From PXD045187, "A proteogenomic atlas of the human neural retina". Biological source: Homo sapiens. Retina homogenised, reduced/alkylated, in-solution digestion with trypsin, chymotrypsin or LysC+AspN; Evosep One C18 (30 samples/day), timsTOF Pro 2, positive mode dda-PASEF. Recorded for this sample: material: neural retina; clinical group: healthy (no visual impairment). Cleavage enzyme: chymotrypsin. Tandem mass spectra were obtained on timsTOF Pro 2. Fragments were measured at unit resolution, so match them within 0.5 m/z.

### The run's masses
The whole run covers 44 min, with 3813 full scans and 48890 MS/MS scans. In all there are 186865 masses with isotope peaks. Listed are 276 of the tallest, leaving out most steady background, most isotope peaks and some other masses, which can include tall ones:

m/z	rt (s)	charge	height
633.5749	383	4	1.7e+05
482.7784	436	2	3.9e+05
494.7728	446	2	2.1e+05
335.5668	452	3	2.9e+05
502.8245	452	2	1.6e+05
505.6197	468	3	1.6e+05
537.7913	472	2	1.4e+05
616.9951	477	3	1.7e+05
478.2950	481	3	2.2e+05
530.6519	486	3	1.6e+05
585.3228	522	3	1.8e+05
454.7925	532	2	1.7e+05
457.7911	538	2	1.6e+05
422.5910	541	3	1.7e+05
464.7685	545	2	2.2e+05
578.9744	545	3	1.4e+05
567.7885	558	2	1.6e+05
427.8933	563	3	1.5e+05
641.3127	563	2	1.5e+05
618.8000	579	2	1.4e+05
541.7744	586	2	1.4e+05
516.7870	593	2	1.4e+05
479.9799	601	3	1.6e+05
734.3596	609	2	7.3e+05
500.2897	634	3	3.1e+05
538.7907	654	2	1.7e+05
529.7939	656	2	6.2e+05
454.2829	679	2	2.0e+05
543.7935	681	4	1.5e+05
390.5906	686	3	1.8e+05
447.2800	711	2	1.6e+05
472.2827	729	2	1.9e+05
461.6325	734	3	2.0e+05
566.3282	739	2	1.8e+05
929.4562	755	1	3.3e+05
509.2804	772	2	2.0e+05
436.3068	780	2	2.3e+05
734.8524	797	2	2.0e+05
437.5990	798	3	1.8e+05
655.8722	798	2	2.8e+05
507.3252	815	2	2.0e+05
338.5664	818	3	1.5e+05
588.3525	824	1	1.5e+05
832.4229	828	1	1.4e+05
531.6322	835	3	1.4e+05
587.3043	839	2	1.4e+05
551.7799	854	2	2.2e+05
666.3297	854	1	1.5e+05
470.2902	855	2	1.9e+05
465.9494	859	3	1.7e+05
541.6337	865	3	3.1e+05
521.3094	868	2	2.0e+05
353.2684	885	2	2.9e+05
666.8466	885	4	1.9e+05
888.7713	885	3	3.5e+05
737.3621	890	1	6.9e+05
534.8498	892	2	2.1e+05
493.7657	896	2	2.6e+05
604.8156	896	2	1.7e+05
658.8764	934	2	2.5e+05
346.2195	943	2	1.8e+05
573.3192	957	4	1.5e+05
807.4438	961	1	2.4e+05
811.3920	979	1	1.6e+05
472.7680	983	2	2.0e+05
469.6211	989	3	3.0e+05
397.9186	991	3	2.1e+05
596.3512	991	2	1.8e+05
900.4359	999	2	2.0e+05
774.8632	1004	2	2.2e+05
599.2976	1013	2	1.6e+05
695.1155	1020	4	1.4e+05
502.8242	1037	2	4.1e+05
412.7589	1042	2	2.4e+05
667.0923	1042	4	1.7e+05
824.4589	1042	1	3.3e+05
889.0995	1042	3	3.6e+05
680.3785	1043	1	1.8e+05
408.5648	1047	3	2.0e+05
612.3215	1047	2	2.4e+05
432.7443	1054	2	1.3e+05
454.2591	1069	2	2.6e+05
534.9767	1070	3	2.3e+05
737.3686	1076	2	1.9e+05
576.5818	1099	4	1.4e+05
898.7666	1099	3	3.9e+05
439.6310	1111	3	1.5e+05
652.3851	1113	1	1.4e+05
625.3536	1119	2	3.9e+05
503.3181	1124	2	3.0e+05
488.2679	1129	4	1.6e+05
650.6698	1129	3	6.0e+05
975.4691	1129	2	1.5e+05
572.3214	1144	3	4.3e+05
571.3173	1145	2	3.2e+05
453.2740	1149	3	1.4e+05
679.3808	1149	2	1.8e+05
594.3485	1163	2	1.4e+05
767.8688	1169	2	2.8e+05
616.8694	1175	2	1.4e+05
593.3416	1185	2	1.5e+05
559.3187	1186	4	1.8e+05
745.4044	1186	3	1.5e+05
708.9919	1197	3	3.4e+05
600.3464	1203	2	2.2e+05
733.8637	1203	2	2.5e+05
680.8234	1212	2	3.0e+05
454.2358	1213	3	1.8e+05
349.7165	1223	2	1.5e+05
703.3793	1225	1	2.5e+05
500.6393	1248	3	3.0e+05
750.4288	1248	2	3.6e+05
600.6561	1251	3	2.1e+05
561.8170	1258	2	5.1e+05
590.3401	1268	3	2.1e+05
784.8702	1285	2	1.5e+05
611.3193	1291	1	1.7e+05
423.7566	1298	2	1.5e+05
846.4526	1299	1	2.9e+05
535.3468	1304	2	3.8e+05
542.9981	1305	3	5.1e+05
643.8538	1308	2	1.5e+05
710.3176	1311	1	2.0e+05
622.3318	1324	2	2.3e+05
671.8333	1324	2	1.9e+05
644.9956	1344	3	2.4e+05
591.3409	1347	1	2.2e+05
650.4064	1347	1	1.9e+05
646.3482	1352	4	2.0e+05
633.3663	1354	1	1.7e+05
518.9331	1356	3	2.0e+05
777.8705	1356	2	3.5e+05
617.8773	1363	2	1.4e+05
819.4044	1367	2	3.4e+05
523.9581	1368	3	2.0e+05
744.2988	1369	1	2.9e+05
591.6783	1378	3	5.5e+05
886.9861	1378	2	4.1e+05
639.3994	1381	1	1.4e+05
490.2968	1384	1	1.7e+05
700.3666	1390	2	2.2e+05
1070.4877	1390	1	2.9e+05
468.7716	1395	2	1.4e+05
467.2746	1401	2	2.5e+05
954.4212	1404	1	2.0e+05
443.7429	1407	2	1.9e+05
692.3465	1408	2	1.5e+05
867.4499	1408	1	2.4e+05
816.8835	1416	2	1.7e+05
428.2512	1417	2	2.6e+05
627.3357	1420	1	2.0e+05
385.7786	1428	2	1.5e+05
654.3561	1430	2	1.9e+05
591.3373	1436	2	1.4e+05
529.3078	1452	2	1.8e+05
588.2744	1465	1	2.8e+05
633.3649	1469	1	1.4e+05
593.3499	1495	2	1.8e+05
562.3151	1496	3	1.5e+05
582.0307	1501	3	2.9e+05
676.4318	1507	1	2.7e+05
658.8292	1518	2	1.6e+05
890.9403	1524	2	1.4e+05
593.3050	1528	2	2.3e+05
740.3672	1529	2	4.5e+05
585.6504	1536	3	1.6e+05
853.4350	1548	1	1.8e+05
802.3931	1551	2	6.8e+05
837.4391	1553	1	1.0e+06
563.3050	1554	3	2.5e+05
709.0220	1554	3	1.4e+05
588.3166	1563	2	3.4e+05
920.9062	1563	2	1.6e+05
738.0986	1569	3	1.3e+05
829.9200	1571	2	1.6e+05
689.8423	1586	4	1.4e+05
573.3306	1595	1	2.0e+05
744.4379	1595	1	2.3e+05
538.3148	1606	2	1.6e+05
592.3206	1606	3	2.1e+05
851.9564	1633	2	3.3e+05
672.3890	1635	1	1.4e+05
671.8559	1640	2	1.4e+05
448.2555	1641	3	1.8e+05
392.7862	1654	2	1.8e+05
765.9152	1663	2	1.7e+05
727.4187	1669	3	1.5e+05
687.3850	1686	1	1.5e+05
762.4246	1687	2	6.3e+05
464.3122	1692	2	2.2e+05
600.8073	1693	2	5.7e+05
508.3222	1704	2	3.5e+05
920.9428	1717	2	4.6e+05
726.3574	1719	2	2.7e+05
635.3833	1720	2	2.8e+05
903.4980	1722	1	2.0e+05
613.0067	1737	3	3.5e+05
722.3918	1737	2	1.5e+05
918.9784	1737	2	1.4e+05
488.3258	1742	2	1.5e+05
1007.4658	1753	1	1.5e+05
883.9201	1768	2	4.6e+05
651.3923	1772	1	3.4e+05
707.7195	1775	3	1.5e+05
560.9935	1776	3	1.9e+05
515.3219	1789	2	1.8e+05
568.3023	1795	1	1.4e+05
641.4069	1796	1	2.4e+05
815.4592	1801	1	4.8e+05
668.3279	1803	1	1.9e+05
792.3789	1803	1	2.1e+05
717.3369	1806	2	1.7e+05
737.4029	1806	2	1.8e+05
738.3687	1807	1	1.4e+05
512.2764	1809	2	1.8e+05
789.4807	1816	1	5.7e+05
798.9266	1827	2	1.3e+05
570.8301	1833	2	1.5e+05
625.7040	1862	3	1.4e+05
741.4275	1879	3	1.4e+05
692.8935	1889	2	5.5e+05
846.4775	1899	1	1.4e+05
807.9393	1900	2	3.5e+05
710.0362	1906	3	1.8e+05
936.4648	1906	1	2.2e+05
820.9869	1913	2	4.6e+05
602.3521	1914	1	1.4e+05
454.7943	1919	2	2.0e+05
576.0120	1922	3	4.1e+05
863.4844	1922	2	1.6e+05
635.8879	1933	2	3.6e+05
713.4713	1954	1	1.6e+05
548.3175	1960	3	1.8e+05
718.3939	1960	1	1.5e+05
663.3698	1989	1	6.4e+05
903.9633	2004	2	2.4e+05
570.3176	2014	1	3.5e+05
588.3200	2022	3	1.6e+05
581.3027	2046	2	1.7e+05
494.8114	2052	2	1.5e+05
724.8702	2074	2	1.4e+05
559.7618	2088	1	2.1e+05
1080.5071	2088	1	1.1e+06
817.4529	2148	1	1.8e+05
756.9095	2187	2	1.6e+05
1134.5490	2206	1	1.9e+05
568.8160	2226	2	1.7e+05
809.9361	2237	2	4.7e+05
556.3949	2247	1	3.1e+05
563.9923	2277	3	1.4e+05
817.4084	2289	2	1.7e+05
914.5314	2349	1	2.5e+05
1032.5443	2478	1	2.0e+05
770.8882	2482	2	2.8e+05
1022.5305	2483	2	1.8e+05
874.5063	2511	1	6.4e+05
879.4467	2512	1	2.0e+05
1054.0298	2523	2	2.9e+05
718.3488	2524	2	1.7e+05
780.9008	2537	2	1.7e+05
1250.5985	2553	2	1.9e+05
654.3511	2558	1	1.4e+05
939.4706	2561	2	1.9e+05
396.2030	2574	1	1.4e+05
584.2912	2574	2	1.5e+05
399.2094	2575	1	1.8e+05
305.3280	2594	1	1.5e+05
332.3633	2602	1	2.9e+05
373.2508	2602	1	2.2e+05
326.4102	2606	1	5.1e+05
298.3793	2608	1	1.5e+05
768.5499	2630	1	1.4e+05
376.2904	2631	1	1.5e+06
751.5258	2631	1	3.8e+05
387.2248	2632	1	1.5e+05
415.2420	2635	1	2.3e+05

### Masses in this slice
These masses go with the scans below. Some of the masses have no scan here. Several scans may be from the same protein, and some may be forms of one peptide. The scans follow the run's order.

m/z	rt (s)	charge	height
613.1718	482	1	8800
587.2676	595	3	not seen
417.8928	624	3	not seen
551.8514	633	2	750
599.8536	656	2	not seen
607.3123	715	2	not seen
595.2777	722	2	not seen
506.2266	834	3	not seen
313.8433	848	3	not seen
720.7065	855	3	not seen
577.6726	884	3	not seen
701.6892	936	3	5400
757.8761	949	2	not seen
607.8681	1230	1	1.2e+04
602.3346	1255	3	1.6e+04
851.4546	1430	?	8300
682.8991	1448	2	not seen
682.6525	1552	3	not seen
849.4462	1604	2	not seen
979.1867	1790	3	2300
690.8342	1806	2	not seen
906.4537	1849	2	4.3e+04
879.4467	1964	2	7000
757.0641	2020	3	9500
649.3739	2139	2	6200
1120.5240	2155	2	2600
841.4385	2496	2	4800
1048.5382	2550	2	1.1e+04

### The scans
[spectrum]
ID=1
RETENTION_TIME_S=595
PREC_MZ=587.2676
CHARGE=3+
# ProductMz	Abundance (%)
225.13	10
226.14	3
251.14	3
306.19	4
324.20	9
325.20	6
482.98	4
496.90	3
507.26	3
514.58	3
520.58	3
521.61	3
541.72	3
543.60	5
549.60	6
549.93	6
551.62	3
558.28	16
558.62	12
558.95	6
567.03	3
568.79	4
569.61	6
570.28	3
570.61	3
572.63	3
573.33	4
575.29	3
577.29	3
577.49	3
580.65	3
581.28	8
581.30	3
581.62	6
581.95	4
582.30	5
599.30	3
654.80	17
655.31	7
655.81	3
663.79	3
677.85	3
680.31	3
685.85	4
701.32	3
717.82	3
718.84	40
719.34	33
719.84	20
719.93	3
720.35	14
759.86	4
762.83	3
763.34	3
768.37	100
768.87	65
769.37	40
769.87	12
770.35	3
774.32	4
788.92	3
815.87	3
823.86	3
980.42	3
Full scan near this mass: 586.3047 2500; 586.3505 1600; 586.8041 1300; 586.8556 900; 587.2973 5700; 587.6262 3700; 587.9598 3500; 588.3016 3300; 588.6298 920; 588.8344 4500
Assigned peaks: 980.42 [y8]; 568.79 [y9++ +R]; 654.80 [y11++ +GD]; 718.84 [y12++ +Q]; 768.37 [y13++ +V]; 558.28 [y14+++ +H]; 225.13 [b2 +SH]; 324.20 [b3 +V]; 306.19 [b3-H2O]
Interpretation: SHVQGDRMEGQRC[+57.0215]SL
Certainty: 99%

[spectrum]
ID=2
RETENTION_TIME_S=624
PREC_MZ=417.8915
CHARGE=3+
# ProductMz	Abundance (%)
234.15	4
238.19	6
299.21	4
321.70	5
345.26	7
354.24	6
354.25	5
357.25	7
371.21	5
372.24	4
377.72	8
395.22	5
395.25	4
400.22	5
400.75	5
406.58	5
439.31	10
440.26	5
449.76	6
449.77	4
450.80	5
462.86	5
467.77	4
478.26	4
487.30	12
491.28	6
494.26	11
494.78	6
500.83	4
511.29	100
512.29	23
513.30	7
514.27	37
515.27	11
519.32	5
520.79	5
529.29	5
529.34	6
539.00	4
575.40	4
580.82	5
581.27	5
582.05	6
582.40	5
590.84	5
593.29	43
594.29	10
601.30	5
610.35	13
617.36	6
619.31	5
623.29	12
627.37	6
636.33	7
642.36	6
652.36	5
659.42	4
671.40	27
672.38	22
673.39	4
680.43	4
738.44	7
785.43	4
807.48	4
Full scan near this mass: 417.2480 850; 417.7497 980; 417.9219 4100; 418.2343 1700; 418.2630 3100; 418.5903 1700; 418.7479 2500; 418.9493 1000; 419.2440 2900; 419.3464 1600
Assigned peaks: 354.24 [y3 +VVH]; 514.27 [y4 +C[+57.0215]]; 642.36 [y5 +K]; 321.70 [y5++]; 590.84 [y10++]; 299.21 [b3 +AAR]; 511.29 [b5 +PD]; 610.35 [b6 +V]; 738.44 [b7 +K]; 494.26 [b5-NH3]; 512.29 [b5 M+1]; 515.27 [y4 M+1]
Interpretation: AARPDVKC[+57.0215]VVH
Certainty: 99%

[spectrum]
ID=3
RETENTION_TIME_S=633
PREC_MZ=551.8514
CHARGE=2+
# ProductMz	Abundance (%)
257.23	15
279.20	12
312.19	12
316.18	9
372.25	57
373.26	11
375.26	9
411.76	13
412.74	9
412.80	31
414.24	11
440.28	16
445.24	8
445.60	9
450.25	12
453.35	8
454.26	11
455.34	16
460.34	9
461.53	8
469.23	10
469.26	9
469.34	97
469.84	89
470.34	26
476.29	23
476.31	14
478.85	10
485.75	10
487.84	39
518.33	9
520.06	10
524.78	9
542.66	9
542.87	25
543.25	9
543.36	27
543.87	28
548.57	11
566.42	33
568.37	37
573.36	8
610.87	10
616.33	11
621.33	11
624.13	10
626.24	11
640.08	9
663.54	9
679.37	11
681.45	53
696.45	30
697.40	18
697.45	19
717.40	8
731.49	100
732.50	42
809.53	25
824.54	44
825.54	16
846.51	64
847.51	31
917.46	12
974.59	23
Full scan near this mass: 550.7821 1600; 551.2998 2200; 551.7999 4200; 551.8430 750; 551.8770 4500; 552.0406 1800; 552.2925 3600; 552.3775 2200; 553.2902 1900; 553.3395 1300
Assigned peaks: 279.20 [y2 +IF]; 731.49 [y6]; 846.51 [y7 +D]; 974.59 [y8 +K]; 487.84 [y8++]; 257.23 [b2 +KK]; 372.25 [b3 +D]; 469.23 [b4 +P]; 568.37 [b5 +V]; 696.45 [b6 +K]; 824.54 [b7 +K]; 412.80 [b7++]; 518.33 [y4-NH3]; 542.87 [precursor-H2O++]; 373.26 [b3 M+1]; 697.40 [b6 M+1]; 732.50 [y6 M+1]; 825.54 [b7 M+1]; 847.51 [y7 M+1]
Interpretation: KKDPVKKIF
Certainty: 99%

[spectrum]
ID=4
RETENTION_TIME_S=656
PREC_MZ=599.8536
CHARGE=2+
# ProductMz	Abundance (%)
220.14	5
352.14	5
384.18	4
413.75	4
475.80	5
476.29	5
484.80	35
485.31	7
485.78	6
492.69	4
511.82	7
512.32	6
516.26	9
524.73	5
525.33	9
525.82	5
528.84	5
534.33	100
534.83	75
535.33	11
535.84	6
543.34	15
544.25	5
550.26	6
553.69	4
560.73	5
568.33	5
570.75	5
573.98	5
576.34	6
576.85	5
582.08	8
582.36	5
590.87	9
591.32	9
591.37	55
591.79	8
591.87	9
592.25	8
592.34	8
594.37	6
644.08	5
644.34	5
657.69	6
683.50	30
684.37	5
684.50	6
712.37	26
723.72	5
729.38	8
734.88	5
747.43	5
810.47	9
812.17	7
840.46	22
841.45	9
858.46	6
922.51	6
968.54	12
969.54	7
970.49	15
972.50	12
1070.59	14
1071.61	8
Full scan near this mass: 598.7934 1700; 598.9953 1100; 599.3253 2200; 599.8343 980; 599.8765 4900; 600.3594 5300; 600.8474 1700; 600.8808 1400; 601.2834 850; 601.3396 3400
Assigned peaks: 683.50 [y6]; 1070.59 [y9 +EEE]; 516.26 [b4]; 712.37 [b6 +PV]; 840.46 [b7 +K]; 968.54 [b8 +K]; 484.80 [b8++]; 534.33 [b9++ +V]; 590.87 [precursor-H2O++]; 841.45 [b7 M+1]; 969.54 [b8 M+1]; 1071.61 [y9 M+1]
Interpretation: KEEEPVKKVL
Certainty: 99%

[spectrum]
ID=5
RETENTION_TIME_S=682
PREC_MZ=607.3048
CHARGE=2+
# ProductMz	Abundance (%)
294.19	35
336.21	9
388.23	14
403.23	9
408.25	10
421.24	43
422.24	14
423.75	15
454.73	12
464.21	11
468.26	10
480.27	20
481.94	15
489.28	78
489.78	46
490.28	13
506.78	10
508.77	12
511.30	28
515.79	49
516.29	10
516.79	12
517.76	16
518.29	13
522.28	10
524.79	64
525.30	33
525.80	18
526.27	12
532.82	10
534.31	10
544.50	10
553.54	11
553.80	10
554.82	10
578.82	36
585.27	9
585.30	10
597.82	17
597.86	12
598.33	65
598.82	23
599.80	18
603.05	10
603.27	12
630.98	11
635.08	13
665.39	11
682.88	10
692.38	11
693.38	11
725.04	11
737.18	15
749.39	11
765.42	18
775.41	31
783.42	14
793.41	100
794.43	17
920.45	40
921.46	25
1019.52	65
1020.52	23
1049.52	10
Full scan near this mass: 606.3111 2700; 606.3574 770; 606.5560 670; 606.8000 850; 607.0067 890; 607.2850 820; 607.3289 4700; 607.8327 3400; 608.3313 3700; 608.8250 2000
Assigned peaks: 421.24 [y4]; 522.28 [y5 +T]; 920.45 [y9]; 1019.52 [y10 +V]; 578.82 [y11++ +H]; 294.19 [b3 +GHV]; 422.24 [b4 +Q]; 692.38 [b7 +RGG]; 793.41 [b8 +T]; 489.28 [b10++ +PS]; 524.79 [b11++ +A]; 403.23 [y4-H2O]; 775.41 [b8-H2O or y8-NH3]; 598.33 [precursor-H2O++]; 794.43 [b8 M+1]; 921.46 [y9 M+1]; 1020.52 [y10 M+1]
Interpretation: GHVQRGGTPSAF
Certainty: 99%

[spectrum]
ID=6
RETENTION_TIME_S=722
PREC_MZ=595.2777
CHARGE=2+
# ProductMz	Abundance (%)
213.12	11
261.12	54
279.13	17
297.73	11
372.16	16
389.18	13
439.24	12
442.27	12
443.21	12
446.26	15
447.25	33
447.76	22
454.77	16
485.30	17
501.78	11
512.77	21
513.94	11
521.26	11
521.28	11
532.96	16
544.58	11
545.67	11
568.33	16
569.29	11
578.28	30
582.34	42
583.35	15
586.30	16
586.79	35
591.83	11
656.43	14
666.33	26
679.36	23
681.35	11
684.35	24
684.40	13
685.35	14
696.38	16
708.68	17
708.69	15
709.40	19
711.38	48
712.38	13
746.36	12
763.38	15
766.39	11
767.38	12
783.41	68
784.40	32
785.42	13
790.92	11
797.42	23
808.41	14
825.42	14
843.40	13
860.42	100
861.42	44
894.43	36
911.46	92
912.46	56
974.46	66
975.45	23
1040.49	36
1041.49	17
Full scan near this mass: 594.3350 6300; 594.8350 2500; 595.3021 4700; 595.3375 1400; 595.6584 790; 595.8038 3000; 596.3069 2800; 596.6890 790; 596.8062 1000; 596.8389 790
Assigned peaks: 279.13 [y2 +EM]; 763.38 [y6]; 860.42 [y7 +P]; 974.46 [y8 +N]; 684.35 [b6]; 783.41 [b7 +V]; 911.46 [b8 +Q]; 1040.49 [b9 +E]; 261.12 [y2-H2O]; 389.18 [y3-H2O]; 746.36 [y6-NH3]; 843.40 [y7-NH3]; 666.33 [b6-H2O]; 766.39 [b7-NH3]; 894.43 [b8-NH3]; 586.30 [precursor-H2O++]; 784.40 [b7 M+1]; 861.42 [y7 M+1]; 912.46 [b8 M+1]; 975.45 [y8 M+1]; 1041.49 [b9 M+1]
Interpretation: NTNPKEVQEM
Certainty: 99%

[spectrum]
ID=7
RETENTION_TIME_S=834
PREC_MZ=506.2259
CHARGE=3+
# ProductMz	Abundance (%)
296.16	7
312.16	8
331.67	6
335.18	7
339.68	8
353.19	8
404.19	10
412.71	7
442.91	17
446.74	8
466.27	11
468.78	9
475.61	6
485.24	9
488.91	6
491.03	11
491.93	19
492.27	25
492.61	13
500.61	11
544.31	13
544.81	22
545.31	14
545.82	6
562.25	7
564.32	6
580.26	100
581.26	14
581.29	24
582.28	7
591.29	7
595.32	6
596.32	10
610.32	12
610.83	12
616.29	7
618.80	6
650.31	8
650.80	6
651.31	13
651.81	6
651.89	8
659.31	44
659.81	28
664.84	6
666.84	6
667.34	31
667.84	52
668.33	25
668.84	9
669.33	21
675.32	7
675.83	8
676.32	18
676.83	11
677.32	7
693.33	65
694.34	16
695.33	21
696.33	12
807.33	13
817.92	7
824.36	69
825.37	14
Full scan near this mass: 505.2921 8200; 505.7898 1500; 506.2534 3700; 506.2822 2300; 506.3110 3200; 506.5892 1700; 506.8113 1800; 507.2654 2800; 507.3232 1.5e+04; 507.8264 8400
Assigned peaks: 580.26 [y5]; 693.33 [y6 +I]; 468.78 [y8++ +NE]; 651.31 [y11++ +HLD]; 353.19 [b3 +SQH]; 466.27 [b4 +L]; 695.33 [b6 +DN]; 824.36 [b7 +E]; 412.71 [b7++]; 562.25 [y5-H2O]; 675.32 [y6-H2O]; 335.18 [b3-H2O]; 659.31 [b12-H2O++]; 694.34 [y6 M+1]; 696.33 [b6 M+1]; 825.37 [b7 M+1]
Interpretation: SQHLDNEISHSSY
Certainty: 99%

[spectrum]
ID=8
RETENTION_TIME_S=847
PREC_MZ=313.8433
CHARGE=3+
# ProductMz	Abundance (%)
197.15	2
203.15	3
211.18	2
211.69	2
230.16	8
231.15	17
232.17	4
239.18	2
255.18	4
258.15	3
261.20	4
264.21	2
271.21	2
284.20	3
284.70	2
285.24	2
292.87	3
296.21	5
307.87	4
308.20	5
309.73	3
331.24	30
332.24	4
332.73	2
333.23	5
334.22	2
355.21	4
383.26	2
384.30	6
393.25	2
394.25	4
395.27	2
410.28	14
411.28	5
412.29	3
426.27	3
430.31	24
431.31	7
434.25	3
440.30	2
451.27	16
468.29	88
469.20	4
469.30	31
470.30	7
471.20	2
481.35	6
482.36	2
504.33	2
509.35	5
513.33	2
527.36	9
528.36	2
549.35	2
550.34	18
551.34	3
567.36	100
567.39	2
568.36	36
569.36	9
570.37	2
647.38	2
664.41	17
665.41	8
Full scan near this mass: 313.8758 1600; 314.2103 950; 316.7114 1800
Assigned peaks: none made
Interpretation: not identified

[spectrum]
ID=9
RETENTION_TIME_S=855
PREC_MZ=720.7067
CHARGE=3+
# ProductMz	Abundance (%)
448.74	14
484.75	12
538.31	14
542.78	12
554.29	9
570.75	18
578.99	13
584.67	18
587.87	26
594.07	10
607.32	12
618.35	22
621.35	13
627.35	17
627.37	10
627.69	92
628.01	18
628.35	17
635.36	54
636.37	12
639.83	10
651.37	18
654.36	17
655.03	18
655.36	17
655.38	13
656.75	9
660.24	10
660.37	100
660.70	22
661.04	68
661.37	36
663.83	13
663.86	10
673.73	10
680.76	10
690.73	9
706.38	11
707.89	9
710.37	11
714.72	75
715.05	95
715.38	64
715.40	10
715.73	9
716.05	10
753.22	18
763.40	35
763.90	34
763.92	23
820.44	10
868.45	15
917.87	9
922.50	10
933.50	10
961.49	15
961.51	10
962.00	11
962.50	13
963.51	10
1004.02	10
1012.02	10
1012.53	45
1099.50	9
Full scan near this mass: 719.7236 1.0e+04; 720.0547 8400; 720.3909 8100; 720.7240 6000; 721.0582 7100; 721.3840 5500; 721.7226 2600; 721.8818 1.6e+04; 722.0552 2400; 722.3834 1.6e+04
Assigned peaks: 538.31 [y4]; 635.36 [y5 +P]; 763.40 [y6 +Q]; 933.50 [y8 +VA]; 587.87 [y10++ +IK]; 868.45 [y15++]; 961.49 [y17++ +VS]; 1012.02 [y18++ +T]; 1099.50 [b10]; 663.83 [b12++ +KV]; 627.69 [b17+++]; 660.37 [b18+++ +V]; 618.35 [y5-NH3]; 715.05 [precursor-H2O+++]; 636.37 [y5 M+1]
Interpretation: HTVSGSKC[+57.0215]EIKVAQPKEVY
Certainty: 99%

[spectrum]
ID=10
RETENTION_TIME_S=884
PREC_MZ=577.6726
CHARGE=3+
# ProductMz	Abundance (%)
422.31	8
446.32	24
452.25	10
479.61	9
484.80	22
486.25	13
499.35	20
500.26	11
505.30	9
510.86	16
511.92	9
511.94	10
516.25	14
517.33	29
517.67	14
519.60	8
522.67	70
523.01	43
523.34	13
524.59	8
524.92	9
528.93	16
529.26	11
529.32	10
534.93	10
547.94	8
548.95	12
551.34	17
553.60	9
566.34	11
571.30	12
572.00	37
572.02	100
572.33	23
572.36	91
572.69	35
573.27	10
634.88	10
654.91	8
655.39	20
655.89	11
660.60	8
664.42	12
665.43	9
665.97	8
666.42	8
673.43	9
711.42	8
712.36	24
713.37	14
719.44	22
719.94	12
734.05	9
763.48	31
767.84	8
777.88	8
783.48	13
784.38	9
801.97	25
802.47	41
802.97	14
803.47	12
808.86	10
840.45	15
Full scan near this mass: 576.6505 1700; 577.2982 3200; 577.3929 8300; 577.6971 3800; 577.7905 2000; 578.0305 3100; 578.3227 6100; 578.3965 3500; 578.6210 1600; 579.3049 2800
Against scan 4, this peptide measures about 532.30 Da heavier. Shared peaks include that scan's b4, b6, b7 and b8++.
Assigned peaks: 422.31 [y3 +KKF]; 551.34 [y4 +E]; 664.42 [y5 +L]; 763.48 [y6 +V]; 446.32 [y7++ +K]; 801.97 [y13++]; 516.25 [b4]; 712.36 [b6 +PV]; 840.45 [b7 +K]; 484.80 [b8++ +K]; 655.39 [b11++ +VLE]; 719.44 [b12++ +K]; 783.48 [b13++ +K]; 522.67 [b13+++]; 572.02 [precursor-H2O+++]; 713.37 [b6 M+1]
Interpretation: KEEEPVKKVLEKKF
Certainty: 99%

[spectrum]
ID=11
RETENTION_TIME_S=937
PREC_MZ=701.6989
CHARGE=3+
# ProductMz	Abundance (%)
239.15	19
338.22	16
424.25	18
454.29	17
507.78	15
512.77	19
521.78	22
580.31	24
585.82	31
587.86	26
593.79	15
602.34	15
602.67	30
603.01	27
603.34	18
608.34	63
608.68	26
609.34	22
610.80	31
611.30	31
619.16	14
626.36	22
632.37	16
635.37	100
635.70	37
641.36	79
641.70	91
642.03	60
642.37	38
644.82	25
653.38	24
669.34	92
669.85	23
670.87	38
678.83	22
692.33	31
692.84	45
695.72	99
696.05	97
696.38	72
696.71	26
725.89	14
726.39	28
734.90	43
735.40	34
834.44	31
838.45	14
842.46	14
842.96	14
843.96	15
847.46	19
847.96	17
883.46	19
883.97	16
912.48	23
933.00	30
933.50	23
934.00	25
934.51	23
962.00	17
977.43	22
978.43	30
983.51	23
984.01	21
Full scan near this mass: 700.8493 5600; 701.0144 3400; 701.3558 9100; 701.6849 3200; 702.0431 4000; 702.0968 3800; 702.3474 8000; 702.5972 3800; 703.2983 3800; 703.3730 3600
Relative to scan 9, the neutral mass is about 57.02 Da lighter. The peaks in common include that scan's y5, y8 and y10++. Shifted by that mass, divided by the ion's charge: scan 9's b18+++ to 641.70, y17++ to 933.00, y18++ to 983.51.
Assigned peaks: 635.37 [y5]; 834.44 [y7 +AQ]; 933.50 [y8 +V]; 587.86 [y10++ +IK]; 883.46 [y16++]; 933.00 [y17++ +V]; 983.51 [y18++ +T]; 239.15 [b2 +HT]; 338.22 [b3 +V]; 521.78 [b10++]; 585.82 [b11++ +K]; 670.87 [b13++ +VA]; 734.90 [b14++ +Q]; 847.46 [b16++ +PK]; 962.00 [b18++ +EV]; 641.70 [b18+++]; 695.72 [precursor-H2O+++]
Interpretation: HTVSGSKCEIKVAQPKEVY
Certainty: 99%

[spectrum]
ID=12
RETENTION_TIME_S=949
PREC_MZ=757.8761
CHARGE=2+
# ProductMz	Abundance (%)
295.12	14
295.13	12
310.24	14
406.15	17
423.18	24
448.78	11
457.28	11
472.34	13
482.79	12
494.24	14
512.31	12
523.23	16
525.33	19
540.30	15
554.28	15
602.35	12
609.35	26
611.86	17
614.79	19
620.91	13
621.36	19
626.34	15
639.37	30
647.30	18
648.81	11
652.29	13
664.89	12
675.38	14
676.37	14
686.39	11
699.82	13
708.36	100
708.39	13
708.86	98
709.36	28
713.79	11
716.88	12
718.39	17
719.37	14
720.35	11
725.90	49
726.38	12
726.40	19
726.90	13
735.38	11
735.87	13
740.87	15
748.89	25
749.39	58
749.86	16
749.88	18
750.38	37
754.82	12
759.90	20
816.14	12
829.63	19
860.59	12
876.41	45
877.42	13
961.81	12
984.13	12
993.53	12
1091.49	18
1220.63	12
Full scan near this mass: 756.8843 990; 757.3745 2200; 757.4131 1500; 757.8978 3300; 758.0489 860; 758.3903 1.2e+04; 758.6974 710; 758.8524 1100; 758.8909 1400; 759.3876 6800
Assigned peaks: 295.12 [y2 +EM[+15.9949]]; 423.18 [y3 +Q]; 876.41 [y7]; 1091.49 [y9 +TN]; 708.36 [y12++ +PLN]; 310.24 [b3 +VPL]; 525.33 [b5 +NT]; 639.37 [b6 +N]; 993.53 [b9 +PKE]; 1220.63 [b11 +VQ]; 621.36 [b6-H2O]; 718.39 [b7-H2O]; 406.15 [y3-NH3 or b4-H2O]; 748.89 [precursor-H2O++]; 877.42 [y7 M+1]
Interpretation: VPLNTNPKEVQEM[+15.9949]
Certainty: 99%

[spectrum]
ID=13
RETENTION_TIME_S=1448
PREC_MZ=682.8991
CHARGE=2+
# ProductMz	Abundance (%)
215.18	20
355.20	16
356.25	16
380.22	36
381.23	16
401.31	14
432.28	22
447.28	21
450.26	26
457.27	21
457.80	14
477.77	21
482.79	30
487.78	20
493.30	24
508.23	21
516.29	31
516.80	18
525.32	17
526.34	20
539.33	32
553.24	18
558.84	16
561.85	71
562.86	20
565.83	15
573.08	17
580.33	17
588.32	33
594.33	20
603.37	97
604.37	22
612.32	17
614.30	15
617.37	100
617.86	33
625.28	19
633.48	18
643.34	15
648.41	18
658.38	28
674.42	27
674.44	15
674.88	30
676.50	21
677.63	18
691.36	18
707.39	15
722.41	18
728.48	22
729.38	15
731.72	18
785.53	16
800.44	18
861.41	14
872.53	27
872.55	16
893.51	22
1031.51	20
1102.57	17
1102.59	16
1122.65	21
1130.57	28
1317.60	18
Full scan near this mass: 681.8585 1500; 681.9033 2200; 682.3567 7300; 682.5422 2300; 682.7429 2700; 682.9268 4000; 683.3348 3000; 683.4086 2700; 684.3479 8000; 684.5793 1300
Assigned peaks: 401.31 [y4]; 728.48 [y8]; 785.53 [y9 +G]; 872.53 [y10 +S]; 1122.65 [y12 +HL]; 561.85 [y12++]; 380.22 [b3 +LEH]; 493.30 [b4 +L]; 580.33 [b5 +S]; 893.51 [b9]; 482.79 [b10++ +A]; 539.33 [b11++ +I]; 215.18 [a2]; 617.37 [b13++ or y13-H2O++]
Interpretation: LEHLSGAGKAIGVL
Certainty: 99%

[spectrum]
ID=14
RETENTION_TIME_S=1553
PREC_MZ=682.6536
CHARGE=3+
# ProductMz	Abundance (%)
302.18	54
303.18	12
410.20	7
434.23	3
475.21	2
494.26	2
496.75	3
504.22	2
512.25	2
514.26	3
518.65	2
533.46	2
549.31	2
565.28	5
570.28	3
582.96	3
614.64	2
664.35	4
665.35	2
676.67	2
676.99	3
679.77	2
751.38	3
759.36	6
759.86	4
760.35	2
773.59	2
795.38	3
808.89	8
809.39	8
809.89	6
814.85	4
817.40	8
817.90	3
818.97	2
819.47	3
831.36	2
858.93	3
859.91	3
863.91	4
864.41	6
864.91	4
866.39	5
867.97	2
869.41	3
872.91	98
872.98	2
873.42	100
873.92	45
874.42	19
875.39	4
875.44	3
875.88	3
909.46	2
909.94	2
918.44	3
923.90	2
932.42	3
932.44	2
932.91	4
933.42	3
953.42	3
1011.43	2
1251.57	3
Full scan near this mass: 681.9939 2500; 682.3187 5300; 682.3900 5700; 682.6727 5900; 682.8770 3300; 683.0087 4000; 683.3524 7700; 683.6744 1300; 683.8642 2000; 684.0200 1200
Assigned peaks: 302.18 [y2 +PW]; 795.38 [y6]; 923.90 [y16++]; 565.28 [b5]; 664.35 [b6 +V]; 751.38 [b7 +S]; 866.39 [b8 +D]; 953.42 [b9 +S]; 1251.57 [b12 +GQL]; 759.36 [b14++ +EH]; 808.89 [b15++ +V]; 872.91 [b16++ +Q]; 512.25 [y4-NH3]; 665.35 [b6 M+1]
Interpretation: KASYDVSDSGQLEHVQPW
Certainty: 99%

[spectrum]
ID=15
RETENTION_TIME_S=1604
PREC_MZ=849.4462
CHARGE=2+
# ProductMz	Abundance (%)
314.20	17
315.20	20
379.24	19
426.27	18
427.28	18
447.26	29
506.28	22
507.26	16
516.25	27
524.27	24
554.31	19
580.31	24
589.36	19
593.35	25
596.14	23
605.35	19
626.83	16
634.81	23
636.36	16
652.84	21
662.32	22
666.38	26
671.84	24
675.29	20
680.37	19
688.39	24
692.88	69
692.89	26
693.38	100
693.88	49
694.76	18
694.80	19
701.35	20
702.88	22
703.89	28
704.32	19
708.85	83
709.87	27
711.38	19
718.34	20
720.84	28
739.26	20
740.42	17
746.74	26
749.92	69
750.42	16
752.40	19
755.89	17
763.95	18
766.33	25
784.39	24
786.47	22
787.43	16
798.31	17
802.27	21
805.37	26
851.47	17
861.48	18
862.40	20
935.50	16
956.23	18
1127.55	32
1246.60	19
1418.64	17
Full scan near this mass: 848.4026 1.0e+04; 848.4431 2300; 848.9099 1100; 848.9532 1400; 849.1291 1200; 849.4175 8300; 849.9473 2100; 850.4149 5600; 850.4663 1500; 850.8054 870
Assigned peaks: none made
Interpretation: no reliable match

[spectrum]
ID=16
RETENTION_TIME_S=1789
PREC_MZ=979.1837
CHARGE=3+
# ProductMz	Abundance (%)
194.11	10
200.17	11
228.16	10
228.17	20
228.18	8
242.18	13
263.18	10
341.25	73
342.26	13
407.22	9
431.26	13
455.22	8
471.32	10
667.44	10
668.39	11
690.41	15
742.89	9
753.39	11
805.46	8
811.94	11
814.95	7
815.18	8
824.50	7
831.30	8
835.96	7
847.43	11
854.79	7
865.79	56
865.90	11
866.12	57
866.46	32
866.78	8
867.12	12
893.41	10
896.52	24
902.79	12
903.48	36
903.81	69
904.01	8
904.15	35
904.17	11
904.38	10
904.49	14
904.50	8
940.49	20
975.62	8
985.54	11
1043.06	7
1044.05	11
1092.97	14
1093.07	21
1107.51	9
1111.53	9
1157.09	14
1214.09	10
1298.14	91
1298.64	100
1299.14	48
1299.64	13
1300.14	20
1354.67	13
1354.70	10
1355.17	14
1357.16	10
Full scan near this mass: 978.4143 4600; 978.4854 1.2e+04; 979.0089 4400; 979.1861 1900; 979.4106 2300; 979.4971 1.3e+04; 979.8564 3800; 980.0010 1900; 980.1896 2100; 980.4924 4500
Assigned peaks: none made
Interpretation: none found

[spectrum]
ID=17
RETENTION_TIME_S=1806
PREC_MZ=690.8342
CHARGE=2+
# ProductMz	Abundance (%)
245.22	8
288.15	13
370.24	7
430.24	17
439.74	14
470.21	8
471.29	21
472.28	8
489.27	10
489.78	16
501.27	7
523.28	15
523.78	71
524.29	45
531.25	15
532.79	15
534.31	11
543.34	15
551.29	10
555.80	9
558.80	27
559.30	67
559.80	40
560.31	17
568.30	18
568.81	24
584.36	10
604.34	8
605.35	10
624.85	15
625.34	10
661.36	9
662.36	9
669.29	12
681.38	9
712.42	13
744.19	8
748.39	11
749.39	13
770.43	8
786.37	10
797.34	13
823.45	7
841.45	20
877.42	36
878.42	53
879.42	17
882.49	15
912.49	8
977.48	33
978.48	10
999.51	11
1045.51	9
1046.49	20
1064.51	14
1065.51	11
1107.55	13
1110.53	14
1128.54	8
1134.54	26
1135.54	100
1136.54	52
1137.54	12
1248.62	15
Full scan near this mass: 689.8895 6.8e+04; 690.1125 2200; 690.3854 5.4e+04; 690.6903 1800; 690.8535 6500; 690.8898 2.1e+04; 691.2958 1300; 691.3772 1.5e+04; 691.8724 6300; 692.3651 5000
Assigned peaks: 669.29 [y6]; 797.34 [y7 +Q]; 471.29 [b6]; 584.36 [b7 +L]; 712.42 [b8 +Q]; 841.45 [b9 +E]; 912.49 [b10 +A]; 999.51 [b11 +S]; 1128.54 [b12 +E]; 1134.54 [y11-NH3]; 823.45 [b9-H2O]; 1110.53 [b12-H2O]; 472.28 [b6 M+1]
Interpretation: SAAIGALQEASEAY
Certainty: 90%

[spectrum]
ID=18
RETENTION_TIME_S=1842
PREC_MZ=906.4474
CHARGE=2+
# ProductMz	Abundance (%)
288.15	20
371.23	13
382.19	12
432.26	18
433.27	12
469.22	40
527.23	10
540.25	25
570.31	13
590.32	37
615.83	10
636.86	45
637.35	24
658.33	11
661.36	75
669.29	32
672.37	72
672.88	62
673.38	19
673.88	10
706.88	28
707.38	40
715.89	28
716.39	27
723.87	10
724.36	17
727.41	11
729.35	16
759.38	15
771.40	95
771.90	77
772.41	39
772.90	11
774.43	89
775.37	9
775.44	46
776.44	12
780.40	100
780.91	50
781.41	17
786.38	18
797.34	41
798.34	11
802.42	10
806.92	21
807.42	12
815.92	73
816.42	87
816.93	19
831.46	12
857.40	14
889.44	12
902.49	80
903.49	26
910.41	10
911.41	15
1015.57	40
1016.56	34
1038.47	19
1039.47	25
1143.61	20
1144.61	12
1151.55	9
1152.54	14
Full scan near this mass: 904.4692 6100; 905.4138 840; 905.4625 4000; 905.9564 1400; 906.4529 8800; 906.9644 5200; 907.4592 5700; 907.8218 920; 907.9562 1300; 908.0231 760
Compared with scan 17, this peptide measures about 431.23 Da heavier. Recurring here: that scan's y6 and y7. Moved by the same mass: that scan's b6 to 902.49 (b9 here), b7 to 1015.57 (b10 here), b8 to 1143.61 (b11 here).
Assigned peaks: 382.19 [y3 +EAY]; 469.22 [y4 +S]; 540.25 [y5 +A]; 669.29 [y6 +E]; 797.34 [y7 +Q]; 910.41 [y8 +L]; 1038.47 [y10 +GA]; 1151.55 [y11 +I]; 432.26 [b3 +RFQ]; 590.32 [b5 +SA]; 661.36 [b6 +A]; 774.43 [b7 +I]; 831.46 [b8 +G]; 902.49 [b9 +A]; 1015.57 [b10 +L]; 1143.61 [b11 +Q]; 636.86 [b12++ +E]; 672.37 [b13++ +A]; 815.92 [b16++ +SEA]; 775.37 [b7 M+1]; 798.34 [y7 M+1]; 903.49 [b9 M+1]; 1144.61 [b11 M+1]
Interpretation: RFQSAAIGALQEASEAY
Certainty: 99%

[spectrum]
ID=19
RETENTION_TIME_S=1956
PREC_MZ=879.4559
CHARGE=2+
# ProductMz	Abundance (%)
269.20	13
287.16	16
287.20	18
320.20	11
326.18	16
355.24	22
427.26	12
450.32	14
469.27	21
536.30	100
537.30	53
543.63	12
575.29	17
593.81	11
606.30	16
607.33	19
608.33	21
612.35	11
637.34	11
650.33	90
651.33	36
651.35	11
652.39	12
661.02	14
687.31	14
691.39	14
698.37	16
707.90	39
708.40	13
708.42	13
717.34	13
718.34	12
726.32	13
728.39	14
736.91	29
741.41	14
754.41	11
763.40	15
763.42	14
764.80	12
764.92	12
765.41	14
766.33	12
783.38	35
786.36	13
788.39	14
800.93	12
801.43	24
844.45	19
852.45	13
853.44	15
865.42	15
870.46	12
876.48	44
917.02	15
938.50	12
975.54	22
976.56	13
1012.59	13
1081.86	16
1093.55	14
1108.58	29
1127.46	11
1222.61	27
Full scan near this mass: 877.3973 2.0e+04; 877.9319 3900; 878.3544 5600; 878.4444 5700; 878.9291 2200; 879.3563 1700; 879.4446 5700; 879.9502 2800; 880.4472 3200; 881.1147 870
Assigned peaks: 536.30 [y4]; 650.33 [y5 +N]; 763.40 [y6 +L]; 876.48 [y7 +L]; 975.54 [y8 +V]; 707.90 [y12++]; 764.92 [y14++ +GG]; 287.20 [b4]; 783.38 [b9]; 1108.58 [b12 +VLL]; 1222.61 [b13 +N]; 269.20 [b4-H2O]; 326.18 [b5-H2O]; 765.41 [b9-H2O]; 865.42 [b10-NH3]; 870.46 [precursor-H2O++]; 651.33 [y5 M+1]; 976.56 [y8 M+1]
Interpretation: ASAGGPDNLVLLNPEKY
Certainty: 99%

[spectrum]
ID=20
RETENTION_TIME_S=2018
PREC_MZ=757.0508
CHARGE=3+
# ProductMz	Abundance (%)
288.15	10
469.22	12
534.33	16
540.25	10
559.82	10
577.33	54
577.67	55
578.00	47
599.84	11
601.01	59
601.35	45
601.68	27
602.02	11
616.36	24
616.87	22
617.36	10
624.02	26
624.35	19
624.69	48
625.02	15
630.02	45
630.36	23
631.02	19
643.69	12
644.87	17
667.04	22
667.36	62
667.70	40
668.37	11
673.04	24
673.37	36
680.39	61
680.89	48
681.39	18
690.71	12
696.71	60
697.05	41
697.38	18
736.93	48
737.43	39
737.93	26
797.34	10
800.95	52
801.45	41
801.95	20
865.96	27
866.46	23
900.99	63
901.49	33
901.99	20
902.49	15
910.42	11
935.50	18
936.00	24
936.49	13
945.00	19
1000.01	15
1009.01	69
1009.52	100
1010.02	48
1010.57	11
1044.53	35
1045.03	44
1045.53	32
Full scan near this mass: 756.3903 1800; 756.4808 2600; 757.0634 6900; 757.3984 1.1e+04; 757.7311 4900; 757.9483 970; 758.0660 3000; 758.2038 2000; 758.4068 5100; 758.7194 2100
Compared with scan 18, the neutral mass is about 457.25 Da heavier. The peaks in common include scan 18's y4, y5, y7 and y8. Moved by the same mass, divided by the ion's charge: that scan's b12++ to 865.96 (b16++ here), b13++ to 900.99 (b17++ here), b16++ to 1045.03 (b20++ here).
Assigned peaks: 469.22 [y4]; 540.25 [y5 +A]; 797.34 [y7 +QE]; 910.42 [y8 +L]; 559.82 [b10++]; 616.36 [b11++ +I]; 644.87 [b12++ +G]; 680.39 [b13++ +A]; 736.93 [b14++ +L]; 800.95 [b15++ +Q]; 865.96 [b16++ +E]; 577.67 [b16+++]; 900.99 [b17++ +A]; 601.35 [b17+++]; 945.00 [b18++ +S]; 1009.52 [b19++ +E]; 673.37 [b19+++]; 1045.03 [b20++ +A]; 697.05 [b20+++]; 935.50 [b18-H2O++]
Interpretation: KTDLRFQSAAIGALQEASEAY
Certainty: 99%

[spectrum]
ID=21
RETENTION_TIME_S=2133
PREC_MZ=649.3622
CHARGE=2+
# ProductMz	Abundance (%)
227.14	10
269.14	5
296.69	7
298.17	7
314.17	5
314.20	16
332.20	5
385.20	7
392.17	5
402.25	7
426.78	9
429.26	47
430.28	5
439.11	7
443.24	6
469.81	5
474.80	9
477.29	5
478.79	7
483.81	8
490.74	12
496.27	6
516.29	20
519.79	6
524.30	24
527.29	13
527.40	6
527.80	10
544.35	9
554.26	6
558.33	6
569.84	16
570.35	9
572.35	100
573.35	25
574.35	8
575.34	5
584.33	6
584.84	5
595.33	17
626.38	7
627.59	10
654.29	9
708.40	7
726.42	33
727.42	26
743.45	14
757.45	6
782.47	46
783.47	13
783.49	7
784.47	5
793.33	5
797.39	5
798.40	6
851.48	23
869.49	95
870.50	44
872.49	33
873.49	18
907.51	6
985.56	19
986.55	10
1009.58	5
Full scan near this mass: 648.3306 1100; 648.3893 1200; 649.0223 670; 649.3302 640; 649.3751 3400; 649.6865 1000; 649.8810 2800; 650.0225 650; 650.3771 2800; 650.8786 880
Assigned peaks: 332.20 [y3 +EAL]; 429.26 [y4 +P]; 516.29 [y5 +S]; 726.42 [y7 +PI]; 1009.58 [y10 +GLL]; 572.35 [b5]; 782.47 [b7 +PI]; 869.49 [b8 +S]; 483.81 [b9++ +P]; 314.20 [y3-H2O]; 708.40 [y7-H2O]; 554.26 [b5-H2O]; 851.48 [b8-H2O]; 544.35 [a5]; 430.28 [y4 M+1]; 573.35 [b5 M+1]; 783.47 [b7 M+1]; 870.50 [b8 M+1]
Interpretation: KC[+57.0215]GLLPISPEAL
Certainty: 90%

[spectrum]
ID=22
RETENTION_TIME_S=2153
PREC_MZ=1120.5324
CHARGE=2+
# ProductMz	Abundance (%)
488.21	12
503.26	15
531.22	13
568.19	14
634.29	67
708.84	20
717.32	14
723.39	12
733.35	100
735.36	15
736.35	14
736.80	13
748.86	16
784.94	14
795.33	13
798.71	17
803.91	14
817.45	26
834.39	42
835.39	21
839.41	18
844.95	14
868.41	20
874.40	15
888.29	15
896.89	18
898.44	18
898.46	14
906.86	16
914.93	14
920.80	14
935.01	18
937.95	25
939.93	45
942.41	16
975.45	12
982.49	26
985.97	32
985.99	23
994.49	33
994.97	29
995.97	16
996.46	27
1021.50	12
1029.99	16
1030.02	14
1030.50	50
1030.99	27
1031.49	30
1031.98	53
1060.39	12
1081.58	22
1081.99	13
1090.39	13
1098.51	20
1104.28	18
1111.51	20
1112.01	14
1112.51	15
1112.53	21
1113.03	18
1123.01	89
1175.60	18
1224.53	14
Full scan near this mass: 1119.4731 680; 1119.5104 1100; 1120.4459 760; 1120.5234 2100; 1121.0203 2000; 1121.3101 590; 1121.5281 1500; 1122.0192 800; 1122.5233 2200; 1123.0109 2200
Assigned peaks: 568.19 [y5]; 868.41 [y8 +RGS]; 803.91 [y15++]; 503.26 [b5]; 634.29 [b6 +M]; 733.35 [b7 +V]; 834.39 [b8 +T]; 1030.50 [b10 +PV]; 994.49 [b19++]; 817.45 [b8-NH3]; 1111.51 [precursor-H2O++]; 835.39 [b8 M+1]
Interpretation: NMSLGMVTPVNDLRGSDSIAY
Certainty: 99%

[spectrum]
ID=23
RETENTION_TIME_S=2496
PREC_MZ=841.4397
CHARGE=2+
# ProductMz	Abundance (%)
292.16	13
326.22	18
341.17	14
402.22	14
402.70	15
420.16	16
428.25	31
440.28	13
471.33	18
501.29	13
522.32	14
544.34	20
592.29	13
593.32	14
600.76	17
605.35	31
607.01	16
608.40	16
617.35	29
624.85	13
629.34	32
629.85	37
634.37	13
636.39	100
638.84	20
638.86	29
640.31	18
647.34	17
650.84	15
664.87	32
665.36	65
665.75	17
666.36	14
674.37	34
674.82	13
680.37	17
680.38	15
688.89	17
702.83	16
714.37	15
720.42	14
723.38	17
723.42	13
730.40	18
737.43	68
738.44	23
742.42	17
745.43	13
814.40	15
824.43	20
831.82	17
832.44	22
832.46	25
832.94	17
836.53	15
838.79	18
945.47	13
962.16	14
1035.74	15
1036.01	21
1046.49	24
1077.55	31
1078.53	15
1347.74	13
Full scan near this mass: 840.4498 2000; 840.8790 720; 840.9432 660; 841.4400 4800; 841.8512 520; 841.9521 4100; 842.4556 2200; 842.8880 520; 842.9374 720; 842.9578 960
Assigned peaks: 605.35 [y6]; 945.47 [y9 +PQD]; 1046.49 [y10 +T]; 636.39 [b6]; 737.43 [b7 +T]; 1077.55 [b10 +PQD]; 608.40 [a6]; 720.42 [b7-NH3 or y7]; 832.46 [precursor-H2O++]; 738.44 [b7 M+1]; 1078.53 [b10 M+1]
Interpretation: SPQPLLTPQDPTALGF
Certainty: 65%
Also possible: another sequence or form 35%

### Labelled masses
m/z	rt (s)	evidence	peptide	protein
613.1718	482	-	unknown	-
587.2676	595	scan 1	SHVQGDRMEGQRC[+57.0215]SL	PCP2
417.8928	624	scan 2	AARPDVKC[+57.0215]VVH	ADD1
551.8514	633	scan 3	KKDPVKKIF	HNRNPAB
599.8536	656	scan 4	KEEEPVKKVL	HNRNPAB
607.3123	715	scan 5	GHVQRGGTPSAF	PFKP (or a close relative)
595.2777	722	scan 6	NTNPKEVQEM	ADD1
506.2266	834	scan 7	SQHLDNEISHSSY	DLG4
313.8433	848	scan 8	unknown	-
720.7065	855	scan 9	HTVSGSKC[+57.0215]EIKVAQPKEVY	HNRNPAB
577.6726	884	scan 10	KEEEPVKKVLEKKF	HNRNPAB
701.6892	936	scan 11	HTVSGSKCEIKVAQPKEVY	HNRNPAB
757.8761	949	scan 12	VPLNTNPKEVQEM[+15.9949]	ADD1
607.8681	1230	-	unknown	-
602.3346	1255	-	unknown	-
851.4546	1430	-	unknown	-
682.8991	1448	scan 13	LEHLSGAGKAIGVL	PFKP
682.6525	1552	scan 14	KASYDVSDSGQLEHVQPW	PFKP
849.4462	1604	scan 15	unknown	-
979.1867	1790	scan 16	unknown	-
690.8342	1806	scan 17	SAAIGALQEASEAY	H3-3A (or a close relative)
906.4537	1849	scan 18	RFQSAAIGALQEASEAY	H3-3A (or a close relative)
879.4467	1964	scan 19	ASAGGPDNLVLLNPEKY	ADD1
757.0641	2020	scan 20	KTDLRFQSAAIGALQEASEAY	H3-3A
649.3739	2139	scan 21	KC[+57.0215]GLLPISPEAL	ADD1
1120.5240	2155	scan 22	NMSLGMVTPVNDLRGSDSIAY	ADD1
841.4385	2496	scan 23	SPQPLLTPQDPTALGF (uncertain)	PCP2, if the peptide is right
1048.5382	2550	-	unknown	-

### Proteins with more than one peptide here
- Scans 2, 6, 12, 19, 21 and 22: 6 peptides of Alpha-adducin (ADD1, P35611). These scans cover residues 118-138, 229-239, 252-263, 333-349 and 490-502 of its 737 residues.
- Scans 3, 4, 9, 10 and 11: 4 peptides of Heterogeneous nuclear ribonucleoprotein A/B (HNRNPAB, Q99729). These scans cover residues 148-156 and 203-235 of its 332 residues.
- Scans 5, 13 and 14: 3 peptides of ATP-dependent 6-phosphofructokinase, platelet type (PFKP, Q01813). These scans cover residues 17-30, 306-317 and 765-782 of its 784 residues. 1 of the peptides could also come from a close relative.
- Scans 17, 18 and 20: 3 peptides of Histone H3.3 (H3-3A, P84243). These scans cover residues 80-100 of its 136 residues. 2 of the peptides could also come from a close relative.